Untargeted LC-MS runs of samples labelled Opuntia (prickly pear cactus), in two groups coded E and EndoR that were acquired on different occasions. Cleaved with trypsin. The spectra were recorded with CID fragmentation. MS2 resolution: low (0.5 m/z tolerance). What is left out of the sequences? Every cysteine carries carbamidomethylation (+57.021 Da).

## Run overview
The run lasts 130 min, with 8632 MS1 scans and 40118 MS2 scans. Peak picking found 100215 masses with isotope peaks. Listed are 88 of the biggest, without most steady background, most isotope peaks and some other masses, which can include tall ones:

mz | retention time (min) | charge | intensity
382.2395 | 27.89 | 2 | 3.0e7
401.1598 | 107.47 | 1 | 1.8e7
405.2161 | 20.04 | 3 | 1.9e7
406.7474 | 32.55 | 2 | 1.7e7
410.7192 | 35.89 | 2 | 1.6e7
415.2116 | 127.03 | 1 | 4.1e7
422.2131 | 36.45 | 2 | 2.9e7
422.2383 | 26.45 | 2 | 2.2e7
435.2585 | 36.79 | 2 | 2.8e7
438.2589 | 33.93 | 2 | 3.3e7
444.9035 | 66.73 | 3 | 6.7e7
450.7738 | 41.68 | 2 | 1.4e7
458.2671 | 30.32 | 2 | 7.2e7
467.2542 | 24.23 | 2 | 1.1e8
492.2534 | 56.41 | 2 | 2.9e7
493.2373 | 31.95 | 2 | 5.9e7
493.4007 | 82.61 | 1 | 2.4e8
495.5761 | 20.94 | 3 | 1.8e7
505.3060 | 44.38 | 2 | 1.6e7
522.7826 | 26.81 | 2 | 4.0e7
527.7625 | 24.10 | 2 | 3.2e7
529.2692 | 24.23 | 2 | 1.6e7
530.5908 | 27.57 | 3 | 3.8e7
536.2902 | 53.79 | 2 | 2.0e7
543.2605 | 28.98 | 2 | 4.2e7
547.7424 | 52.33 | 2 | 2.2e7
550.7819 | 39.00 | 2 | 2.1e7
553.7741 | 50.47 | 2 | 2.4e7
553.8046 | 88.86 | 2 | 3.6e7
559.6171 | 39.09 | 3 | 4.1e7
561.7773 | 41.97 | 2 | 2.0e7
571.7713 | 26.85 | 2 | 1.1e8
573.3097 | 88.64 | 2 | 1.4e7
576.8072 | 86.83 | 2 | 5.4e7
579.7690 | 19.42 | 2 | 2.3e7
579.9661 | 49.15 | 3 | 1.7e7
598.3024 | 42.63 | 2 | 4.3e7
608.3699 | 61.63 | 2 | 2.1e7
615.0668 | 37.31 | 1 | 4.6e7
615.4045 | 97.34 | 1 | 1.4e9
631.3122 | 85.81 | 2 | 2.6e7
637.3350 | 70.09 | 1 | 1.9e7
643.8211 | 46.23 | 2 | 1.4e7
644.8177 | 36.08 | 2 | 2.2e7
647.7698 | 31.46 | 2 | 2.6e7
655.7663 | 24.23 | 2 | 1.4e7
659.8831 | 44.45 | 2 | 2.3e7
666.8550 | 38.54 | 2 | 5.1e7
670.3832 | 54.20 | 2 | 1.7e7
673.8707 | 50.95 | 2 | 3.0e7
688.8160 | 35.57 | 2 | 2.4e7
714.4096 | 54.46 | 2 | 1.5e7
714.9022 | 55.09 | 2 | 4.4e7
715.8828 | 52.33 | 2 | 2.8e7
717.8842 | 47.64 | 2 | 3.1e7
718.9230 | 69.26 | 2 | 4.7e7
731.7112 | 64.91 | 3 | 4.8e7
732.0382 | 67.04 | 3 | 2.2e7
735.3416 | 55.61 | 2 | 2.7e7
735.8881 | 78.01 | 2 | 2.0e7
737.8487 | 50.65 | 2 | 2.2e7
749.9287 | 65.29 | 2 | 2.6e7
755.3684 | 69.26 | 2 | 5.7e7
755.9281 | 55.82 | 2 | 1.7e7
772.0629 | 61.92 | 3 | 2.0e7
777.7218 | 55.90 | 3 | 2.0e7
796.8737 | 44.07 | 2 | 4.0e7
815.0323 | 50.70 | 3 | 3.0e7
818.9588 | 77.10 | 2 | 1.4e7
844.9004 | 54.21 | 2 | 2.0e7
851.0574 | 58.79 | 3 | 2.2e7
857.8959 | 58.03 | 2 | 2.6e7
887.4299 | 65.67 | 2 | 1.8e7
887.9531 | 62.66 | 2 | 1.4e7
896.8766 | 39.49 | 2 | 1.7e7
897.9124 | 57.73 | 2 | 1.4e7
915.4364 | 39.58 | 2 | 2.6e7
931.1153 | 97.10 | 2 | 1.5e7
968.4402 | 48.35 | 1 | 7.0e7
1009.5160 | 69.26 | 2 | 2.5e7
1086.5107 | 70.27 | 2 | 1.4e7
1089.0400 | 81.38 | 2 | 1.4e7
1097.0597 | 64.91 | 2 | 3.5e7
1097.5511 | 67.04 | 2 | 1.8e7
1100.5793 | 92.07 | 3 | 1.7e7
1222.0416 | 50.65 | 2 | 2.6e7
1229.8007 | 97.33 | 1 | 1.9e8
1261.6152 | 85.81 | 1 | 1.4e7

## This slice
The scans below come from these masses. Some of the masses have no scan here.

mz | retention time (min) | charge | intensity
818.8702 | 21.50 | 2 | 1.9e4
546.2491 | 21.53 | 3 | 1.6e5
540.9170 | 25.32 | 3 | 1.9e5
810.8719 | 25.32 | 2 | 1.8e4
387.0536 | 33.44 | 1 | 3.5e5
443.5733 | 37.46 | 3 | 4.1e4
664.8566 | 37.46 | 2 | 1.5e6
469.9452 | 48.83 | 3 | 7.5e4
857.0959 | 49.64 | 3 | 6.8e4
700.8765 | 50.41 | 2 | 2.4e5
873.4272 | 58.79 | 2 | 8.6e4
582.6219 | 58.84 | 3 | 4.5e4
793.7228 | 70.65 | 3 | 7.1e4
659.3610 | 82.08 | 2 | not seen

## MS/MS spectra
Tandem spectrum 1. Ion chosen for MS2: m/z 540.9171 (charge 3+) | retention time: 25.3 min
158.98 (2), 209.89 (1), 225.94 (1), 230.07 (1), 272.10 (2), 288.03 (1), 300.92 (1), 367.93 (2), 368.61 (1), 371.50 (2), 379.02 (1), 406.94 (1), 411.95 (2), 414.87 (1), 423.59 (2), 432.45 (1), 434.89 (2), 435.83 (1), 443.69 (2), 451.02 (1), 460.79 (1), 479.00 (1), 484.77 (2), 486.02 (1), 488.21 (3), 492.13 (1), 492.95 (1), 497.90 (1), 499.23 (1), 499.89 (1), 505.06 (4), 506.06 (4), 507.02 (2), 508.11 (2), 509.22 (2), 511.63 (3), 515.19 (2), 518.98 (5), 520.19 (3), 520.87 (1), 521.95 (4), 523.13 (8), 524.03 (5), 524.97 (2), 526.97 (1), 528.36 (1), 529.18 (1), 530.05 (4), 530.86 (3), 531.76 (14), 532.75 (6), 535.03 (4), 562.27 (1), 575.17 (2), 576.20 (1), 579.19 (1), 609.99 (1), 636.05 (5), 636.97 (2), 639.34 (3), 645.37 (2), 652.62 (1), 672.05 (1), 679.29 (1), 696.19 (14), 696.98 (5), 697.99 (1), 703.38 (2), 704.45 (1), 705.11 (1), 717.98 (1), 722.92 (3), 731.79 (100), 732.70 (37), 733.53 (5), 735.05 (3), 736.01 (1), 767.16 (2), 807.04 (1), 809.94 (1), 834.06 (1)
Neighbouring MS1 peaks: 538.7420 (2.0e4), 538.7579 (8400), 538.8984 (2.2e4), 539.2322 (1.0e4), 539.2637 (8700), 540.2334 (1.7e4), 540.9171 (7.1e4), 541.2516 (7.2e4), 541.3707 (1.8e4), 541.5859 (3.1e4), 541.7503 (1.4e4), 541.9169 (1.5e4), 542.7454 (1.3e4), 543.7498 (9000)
Assignments:
mz,ion
639.34,y11++
696.19,y12++
731.79,y13++
535.03,p-H2O+++
Likeliest peptide: SAANKPGMEVDNEMK
Reliability: very high

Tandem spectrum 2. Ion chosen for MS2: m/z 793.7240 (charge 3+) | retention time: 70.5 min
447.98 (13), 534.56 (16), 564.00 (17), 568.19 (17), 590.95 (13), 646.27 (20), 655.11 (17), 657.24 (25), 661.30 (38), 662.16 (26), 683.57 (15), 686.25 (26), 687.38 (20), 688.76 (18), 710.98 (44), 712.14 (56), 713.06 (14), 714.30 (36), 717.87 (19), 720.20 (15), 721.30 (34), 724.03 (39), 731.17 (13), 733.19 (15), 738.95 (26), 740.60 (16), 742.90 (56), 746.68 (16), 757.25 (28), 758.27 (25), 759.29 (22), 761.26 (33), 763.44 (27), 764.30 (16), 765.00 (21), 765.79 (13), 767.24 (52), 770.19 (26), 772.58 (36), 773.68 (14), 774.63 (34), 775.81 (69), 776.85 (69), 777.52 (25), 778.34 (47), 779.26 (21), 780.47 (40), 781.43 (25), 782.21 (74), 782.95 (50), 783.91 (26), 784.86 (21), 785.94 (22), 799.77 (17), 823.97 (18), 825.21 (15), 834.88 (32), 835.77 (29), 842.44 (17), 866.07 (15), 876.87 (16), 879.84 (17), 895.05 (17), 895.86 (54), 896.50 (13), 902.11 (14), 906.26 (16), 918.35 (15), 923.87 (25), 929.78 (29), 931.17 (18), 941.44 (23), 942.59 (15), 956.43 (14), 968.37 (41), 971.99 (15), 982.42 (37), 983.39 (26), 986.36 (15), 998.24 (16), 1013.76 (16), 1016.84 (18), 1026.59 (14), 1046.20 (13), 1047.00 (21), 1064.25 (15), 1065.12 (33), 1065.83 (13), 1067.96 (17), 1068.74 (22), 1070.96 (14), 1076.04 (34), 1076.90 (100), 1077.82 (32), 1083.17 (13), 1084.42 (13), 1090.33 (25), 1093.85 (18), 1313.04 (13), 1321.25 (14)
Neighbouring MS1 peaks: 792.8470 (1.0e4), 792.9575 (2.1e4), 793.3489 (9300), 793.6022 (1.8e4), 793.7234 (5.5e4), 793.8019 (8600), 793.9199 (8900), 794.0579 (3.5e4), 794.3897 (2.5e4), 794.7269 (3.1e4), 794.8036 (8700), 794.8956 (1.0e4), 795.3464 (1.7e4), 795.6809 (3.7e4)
Assignments:
mz,ion
710.98,y5+
782.21,y6+
895.05,y7+
757.25,y13++
842.44,y15++
906.26,y16++
1076.90,y20++
568.19,b6+
661.30,b14++
742.90,b15++
834.88,b17++
Likeliest peptide: NLPATAQVAAQQGAYLADCFNR
Reliability: high

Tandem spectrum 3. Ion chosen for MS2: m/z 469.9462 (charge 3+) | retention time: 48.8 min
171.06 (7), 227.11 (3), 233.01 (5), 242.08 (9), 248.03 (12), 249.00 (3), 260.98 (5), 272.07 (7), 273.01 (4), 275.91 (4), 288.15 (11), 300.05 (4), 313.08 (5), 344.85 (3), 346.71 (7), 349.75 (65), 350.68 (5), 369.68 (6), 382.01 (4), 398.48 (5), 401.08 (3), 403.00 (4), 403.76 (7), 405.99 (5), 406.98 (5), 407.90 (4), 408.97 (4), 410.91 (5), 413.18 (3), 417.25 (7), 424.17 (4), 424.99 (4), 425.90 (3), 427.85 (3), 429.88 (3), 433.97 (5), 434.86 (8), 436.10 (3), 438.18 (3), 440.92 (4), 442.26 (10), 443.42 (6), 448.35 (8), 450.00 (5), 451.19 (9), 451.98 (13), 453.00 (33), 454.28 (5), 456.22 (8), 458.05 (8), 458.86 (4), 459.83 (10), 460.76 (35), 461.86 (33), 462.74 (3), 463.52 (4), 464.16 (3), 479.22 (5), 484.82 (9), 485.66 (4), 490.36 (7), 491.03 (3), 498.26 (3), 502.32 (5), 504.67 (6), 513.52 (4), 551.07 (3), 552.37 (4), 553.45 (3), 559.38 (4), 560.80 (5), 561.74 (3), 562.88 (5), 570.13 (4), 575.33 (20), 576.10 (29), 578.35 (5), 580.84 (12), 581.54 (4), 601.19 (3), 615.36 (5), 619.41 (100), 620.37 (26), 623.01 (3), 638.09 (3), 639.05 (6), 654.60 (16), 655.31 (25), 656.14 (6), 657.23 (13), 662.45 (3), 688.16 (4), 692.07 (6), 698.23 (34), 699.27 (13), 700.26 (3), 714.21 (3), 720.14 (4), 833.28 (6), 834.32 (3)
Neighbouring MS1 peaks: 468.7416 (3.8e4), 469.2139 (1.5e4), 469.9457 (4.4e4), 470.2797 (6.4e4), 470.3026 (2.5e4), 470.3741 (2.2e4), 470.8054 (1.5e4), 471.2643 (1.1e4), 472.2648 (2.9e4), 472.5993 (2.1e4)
Assignments:
mz,ion
248.03,y2+
575.33,y5+
288.15,y5++
619.41,y11++
655.31,y12++
171.06,b2+
413.18,b4+
580.84,b11++
Likeliest peptide: VALEHGLILVDTK
Reliability: very high

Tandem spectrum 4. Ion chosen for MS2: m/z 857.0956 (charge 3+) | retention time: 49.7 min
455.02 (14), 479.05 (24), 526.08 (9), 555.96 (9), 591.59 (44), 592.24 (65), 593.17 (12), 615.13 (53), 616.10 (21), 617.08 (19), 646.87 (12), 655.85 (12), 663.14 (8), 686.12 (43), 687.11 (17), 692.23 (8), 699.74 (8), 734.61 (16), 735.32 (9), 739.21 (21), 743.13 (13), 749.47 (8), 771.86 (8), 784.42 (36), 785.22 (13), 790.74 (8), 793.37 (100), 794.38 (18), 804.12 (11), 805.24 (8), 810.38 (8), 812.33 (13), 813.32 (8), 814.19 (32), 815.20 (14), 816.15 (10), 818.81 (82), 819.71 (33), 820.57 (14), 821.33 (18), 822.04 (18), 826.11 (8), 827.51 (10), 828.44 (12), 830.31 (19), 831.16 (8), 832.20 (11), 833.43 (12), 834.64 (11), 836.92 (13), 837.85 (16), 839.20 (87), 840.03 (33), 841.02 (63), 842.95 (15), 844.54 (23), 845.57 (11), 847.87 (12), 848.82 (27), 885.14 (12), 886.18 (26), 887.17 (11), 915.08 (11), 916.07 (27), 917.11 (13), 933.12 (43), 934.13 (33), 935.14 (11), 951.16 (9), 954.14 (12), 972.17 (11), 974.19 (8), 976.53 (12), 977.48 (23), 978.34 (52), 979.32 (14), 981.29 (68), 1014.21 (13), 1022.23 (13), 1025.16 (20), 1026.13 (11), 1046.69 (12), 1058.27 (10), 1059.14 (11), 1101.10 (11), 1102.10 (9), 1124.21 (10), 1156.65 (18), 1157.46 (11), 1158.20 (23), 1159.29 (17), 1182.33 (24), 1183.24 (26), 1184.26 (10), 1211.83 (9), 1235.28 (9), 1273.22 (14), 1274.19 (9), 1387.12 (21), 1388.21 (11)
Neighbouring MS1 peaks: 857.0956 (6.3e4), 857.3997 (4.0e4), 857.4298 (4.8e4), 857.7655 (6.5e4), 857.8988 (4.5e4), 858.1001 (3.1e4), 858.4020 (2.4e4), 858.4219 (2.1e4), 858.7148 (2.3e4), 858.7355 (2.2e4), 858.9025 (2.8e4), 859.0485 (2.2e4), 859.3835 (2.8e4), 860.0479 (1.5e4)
Assignments:
mz,ion
615.13,y6+
686.12,y7+
814.19,y8+
1182.33,y12+
592.24,y12++
655.85,y13++
818.81,y17++
1058.27,y21++
1156.65,y23++
933.12,b8+
842.95,b16++
978.34,b19++
616.10,y6+ M+1
687.11,y7+ M+1
815.20,y8+ M+1
934.13,b8+ M+1
Likeliest peptide: EQPVYNMAPASAQPLSAQAPTQAAK
Reliability: very high

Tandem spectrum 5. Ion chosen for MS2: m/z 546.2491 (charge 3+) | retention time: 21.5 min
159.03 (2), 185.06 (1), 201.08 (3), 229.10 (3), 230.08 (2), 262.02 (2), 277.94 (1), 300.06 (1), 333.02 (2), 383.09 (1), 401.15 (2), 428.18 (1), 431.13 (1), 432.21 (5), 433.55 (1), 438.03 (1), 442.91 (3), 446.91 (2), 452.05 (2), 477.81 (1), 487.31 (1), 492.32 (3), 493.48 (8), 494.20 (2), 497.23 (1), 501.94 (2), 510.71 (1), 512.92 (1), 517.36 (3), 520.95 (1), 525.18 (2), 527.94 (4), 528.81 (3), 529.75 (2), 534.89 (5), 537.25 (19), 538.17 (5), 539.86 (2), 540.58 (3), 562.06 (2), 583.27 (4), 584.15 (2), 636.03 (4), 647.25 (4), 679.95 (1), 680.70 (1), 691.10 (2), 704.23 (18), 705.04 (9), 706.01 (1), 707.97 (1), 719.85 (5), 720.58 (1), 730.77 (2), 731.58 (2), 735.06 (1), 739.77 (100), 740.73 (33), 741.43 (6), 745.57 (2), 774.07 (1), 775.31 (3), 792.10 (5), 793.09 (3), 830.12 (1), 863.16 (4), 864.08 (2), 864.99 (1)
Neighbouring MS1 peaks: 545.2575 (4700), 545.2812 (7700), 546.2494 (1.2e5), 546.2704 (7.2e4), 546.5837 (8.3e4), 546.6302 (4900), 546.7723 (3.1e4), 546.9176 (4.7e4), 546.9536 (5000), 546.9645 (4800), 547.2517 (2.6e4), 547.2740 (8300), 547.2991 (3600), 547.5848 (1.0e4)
Compared with scan 1, the neutral mass is about 16.00 Da heavier. Moved by the same mass, divided by the ion's charge: that scan's y11++ to 647.25, y12++ to 704.23, y13++ to 739.77.
Assignments:
mz,ion
534.89,y9++
583.27,y10++
647.25,y11++
704.23,y12++
739.77,y13++
775.31,y14++
159.03,b2+
Likeliest peptide: SAANKPGM[Oxidation]EVDNEMK
Reliability: high

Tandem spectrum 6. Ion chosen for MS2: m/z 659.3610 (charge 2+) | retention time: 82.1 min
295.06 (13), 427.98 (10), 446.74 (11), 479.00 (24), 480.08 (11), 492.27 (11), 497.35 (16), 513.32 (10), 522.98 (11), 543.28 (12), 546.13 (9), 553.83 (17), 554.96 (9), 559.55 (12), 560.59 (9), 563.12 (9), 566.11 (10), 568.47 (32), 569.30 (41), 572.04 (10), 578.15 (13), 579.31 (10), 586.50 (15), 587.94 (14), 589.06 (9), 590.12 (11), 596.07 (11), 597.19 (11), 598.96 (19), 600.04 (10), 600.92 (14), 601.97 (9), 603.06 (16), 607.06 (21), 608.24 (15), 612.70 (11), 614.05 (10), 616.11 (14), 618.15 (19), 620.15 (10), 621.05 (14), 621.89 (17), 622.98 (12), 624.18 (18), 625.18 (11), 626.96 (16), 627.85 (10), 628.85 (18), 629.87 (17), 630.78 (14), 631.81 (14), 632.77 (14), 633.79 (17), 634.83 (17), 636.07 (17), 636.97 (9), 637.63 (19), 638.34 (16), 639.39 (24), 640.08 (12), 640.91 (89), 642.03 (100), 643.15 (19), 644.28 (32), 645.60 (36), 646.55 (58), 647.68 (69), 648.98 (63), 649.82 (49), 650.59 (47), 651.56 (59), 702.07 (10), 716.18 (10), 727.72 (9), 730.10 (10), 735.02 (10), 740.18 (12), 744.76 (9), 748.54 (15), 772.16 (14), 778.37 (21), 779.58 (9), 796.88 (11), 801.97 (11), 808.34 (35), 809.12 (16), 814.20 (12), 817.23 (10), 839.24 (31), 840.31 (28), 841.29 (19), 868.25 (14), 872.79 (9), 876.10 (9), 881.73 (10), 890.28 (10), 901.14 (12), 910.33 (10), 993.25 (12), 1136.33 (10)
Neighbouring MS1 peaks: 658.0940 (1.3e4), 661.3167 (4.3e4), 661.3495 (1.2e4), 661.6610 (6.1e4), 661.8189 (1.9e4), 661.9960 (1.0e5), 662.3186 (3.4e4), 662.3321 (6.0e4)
Assignments:
mz,ion
295.06,y2+
479.00,y4+
578.15,y5+
648.98,y6+
740.18,b7+
839.24,b8+
910.33,b9+
1136.33,b11+
Likeliest peptide: LMPEPTAVALLY
Reliability: very low

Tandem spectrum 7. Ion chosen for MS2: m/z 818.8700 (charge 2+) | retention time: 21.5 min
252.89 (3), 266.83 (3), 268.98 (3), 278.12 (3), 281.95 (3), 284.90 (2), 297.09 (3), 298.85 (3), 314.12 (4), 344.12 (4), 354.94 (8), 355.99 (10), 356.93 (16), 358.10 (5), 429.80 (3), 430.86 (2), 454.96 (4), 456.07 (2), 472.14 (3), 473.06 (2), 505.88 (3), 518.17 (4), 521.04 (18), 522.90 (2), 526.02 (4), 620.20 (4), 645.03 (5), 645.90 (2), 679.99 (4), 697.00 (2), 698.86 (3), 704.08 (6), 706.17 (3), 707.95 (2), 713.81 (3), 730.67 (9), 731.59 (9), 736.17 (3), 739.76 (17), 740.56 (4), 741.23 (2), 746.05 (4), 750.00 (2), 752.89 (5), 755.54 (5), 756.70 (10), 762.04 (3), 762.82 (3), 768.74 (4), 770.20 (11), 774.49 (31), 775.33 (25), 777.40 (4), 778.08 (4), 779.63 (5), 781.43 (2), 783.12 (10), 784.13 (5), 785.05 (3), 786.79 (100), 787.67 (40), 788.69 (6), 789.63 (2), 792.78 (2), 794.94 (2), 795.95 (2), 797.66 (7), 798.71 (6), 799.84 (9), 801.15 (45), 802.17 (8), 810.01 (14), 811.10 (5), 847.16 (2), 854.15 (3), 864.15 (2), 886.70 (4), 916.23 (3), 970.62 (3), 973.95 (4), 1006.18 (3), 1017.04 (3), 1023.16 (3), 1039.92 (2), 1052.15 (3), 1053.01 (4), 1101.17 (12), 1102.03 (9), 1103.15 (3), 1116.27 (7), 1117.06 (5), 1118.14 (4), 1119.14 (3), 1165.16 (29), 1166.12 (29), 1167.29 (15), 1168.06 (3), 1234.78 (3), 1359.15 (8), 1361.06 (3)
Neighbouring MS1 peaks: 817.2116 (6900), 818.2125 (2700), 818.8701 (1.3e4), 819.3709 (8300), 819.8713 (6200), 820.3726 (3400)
Assignments:
mz,ion
278.12,y2+
521.04,y4+
864.15,y7+
1165.16,y10+
739.76,y13++
472.14,b5+
1116.27,b11+
847.16,y7-NH3+
730.67,y13-H2O++
454.96,b5-NH3+
Likeliest peptide: SAANKPGM[Oxidation]EVDNEMK
Reliability: high

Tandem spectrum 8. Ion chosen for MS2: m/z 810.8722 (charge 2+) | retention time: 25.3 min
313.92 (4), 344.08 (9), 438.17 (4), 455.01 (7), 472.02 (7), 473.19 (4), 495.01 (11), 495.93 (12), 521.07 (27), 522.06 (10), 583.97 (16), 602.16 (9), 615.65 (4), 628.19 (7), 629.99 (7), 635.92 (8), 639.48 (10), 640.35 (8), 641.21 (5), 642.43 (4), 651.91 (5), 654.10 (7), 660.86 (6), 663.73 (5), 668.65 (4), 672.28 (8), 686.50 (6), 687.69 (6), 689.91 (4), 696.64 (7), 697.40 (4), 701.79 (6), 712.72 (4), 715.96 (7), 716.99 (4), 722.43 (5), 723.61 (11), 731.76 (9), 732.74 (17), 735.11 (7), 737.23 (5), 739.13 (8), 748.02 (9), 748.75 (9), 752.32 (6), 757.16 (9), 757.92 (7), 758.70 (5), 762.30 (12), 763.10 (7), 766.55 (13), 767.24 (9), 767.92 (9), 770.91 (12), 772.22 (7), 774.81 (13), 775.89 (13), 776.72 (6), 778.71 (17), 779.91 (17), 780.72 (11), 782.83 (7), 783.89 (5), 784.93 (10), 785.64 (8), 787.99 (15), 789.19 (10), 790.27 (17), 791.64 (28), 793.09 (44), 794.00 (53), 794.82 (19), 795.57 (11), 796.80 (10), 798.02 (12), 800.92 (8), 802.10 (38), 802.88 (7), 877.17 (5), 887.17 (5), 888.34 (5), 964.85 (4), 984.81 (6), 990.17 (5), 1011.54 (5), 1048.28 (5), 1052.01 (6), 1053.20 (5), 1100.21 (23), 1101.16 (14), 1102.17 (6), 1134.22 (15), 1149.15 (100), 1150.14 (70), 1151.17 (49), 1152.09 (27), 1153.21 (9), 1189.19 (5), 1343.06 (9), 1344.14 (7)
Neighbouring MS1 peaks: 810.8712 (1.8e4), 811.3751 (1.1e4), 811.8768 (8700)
Against scan 7, this peptide measures about 16.00 Da lighter. Shared peaks include that scan's b5+ and y4+. Moved by the same mass, divided by the ion's charge: scan 7's b11+ to 1100.21, y10+ to 1149.15, y13++ to 731.76.
Assignments:
mz,ion
521.07,y4+
635.92,y5+
735.11,y6+
1149.15,y10+
731.76,y13++
767.24,y14++
344.08,b4+
472.02,b5+
757.16,b8+
1100.21,b11+
455.01,b5-NH3+
739.13,b8-H2O+
802.10,p-H2O++
522.06,y4+ M+1
1101.16,b11+ M+1
1150.14,y10+ M+1
Likeliest peptide: SAANKPGMEVDNEMK
Reliability: very high

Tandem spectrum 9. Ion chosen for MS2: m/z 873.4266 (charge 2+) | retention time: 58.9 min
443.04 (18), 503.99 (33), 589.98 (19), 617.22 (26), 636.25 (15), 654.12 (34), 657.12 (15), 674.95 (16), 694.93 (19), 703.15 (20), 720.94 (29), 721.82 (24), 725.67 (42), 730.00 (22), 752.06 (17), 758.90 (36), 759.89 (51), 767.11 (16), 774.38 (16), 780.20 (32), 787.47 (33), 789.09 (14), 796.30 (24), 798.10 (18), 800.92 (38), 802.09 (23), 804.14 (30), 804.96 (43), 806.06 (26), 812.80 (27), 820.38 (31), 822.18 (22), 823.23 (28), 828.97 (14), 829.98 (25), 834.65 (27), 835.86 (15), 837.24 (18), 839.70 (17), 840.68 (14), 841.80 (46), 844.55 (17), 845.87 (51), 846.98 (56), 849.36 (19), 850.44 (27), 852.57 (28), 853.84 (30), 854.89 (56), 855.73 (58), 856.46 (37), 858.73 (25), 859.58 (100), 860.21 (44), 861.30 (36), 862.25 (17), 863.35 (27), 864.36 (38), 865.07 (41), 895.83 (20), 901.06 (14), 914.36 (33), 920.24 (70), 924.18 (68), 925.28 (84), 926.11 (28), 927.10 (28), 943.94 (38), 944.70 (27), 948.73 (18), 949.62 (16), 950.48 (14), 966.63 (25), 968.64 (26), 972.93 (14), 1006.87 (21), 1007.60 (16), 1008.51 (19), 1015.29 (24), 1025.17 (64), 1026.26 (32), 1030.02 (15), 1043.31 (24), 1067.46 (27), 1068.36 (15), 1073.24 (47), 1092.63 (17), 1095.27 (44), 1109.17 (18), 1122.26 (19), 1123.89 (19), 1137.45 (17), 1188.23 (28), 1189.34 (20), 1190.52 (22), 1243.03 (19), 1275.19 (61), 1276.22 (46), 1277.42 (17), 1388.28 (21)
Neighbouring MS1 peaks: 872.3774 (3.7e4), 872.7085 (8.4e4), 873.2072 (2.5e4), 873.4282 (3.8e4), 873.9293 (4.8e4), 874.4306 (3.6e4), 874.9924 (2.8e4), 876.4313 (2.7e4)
Assignments:
mz,ion
503.99,y4+
617.22,y5+
780.20,y6+
924.18,y8+
1025.17,y9+
1188.23,y10+
1275.19,y11+
1388.28,y12+
720.94,b6+
822.18,b7+
703.15,b6-H2O+
804.14,b7-H2O+
443.04,a4+
864.36,p-H2O++
1026.26,y9+ M+1
1189.34,y10+ M+1
1276.22,y11+ M+1
Likeliest peptide: VEELSYTGSYLDIEK
Reliability: very high

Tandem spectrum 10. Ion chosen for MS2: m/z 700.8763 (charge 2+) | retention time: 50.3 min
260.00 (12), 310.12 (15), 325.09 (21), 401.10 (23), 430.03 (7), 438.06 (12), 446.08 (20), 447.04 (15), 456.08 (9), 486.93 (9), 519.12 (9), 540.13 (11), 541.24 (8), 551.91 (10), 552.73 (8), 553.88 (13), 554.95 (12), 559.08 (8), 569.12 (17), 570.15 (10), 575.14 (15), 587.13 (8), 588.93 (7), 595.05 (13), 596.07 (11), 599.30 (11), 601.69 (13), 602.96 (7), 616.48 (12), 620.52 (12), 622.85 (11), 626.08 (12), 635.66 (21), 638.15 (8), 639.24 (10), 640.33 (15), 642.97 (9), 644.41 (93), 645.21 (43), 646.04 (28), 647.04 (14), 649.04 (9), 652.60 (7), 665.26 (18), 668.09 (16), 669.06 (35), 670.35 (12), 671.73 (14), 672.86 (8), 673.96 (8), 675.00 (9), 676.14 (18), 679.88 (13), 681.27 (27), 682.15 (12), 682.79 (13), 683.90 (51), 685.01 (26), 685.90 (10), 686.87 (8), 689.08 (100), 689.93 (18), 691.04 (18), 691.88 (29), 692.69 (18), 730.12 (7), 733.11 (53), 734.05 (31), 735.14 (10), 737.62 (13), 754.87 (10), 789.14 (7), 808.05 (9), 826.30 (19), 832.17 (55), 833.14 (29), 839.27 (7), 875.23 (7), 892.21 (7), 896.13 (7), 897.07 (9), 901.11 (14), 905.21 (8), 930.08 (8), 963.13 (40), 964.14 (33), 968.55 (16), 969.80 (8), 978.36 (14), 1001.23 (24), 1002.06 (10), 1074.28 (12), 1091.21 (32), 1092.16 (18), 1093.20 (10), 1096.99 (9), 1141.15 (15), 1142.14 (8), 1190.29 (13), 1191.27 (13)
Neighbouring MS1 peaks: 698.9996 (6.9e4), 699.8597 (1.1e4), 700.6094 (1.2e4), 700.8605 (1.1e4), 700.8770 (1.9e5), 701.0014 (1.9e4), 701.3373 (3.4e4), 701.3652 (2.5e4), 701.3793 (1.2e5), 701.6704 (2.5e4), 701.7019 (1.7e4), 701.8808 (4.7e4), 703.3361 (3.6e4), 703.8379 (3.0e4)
Assignments:
mz,ion
260.00,y2+
446.08,y4+
575.14,y5+
733.11,y7+
832.17,y8+
963.13,y9+
1091.21,y10+
1190.29,y11+
644.41,y12++
310.12,b3+
438.06,b4+
569.12,b5+
668.09,b6+
826.30,b8+
551.91,b5-NH3+
691.88,p-H2O++
734.05,y7+ M+1
833.14,y8+ M+1
1092.16,y10+ M+1
Likeliest peptide: LPVQMVSAEGELK
Reliability: very high

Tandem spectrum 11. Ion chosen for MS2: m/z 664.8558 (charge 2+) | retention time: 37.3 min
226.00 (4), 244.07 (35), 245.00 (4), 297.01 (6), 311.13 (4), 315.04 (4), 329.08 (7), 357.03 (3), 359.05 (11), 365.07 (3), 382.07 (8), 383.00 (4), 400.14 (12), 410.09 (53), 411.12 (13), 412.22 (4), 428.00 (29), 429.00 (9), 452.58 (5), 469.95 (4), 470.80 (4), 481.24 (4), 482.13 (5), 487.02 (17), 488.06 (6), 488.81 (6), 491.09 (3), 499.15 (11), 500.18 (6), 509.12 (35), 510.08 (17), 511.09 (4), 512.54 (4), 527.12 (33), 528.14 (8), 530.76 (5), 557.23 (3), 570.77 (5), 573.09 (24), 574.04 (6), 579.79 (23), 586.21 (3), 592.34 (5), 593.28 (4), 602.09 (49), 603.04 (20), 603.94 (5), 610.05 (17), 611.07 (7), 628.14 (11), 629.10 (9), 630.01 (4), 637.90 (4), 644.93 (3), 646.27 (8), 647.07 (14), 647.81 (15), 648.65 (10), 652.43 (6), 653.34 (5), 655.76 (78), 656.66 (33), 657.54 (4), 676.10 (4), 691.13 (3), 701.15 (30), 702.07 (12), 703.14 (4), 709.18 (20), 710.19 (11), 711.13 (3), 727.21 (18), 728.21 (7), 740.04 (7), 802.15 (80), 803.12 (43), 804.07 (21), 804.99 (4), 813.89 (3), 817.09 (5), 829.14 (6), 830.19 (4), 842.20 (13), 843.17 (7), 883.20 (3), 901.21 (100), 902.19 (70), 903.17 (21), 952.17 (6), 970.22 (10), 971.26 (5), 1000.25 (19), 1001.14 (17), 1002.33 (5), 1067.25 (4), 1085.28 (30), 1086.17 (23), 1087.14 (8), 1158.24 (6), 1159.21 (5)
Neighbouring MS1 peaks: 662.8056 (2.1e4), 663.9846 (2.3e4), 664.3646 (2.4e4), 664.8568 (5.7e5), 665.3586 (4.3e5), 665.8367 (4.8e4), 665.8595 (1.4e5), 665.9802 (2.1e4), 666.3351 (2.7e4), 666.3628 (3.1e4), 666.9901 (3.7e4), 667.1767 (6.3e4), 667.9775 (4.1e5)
Assignments:
mz,ion
244.07,y2+
359.05,y3+
487.02,y4+
602.09,y5+
701.15,y6+
802.15,y7+
901.21,y8+
1000.25,y9+
579.79,y11++
329.08,b4+
428.00,b5+
527.12,b6+
628.14,b7+
727.21,b8+
842.20,b9+
970.22,b10+
1085.28,b11+
226.00,y2-H2O+
883.20,y8-H2O+
410.09,b5-H2O+
509.12,b6-H2O+
610.05,b7-H2O+
709.18,b8-H2O+
1067.25,b11-H2O+
400.14,a5+
499.15,a6+
655.76,p-H2O++
411.12,b5-H2O+ M+1
429.00,b5+ M+1
488.06,y4+ M+1
528.14,b6+ M+1
603.04,y5+ M+1
611.07,b7-H2O+ M+1
702.07,y6+ M+1
710.19,b8-H2O+ M+1
728.21,b8+ M+1
803.12,y7+ M+1
843.17,b9+ M+1
902.19,y8+ M+1
971.26,b10+ M+1
1086.17,b11+ M+1
Likeliest peptide: GIGTVVTVDQDPK
Reliability: very high

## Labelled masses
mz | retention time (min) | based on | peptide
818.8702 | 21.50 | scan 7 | SAANKPGM[Oxidation]EVDNEMK
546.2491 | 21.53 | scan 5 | SAANKPGM[Oxidation]EVDNEMK
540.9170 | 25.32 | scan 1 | SAANKPGMEVDNEMK
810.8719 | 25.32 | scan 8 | SAANKPGMEVDNEMK
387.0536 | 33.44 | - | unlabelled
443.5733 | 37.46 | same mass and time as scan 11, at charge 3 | GIGTVVTVDQDPK
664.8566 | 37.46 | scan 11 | GIGTVVTVDQDPK
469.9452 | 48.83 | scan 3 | VALEHGLILVDTK
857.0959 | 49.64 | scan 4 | EQPVYNMAPASAQPLSAQAPTQAAK
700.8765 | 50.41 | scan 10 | LPVQMVSAEGELK
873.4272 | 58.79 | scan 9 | VEELSYTGSYLDIEK
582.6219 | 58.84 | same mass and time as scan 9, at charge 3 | VEELSYTGSYLDIEK
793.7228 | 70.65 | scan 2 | NLPATAQVAAQQGAYLADCFNR
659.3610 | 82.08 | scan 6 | LMPEPTAVALLY (only a guess)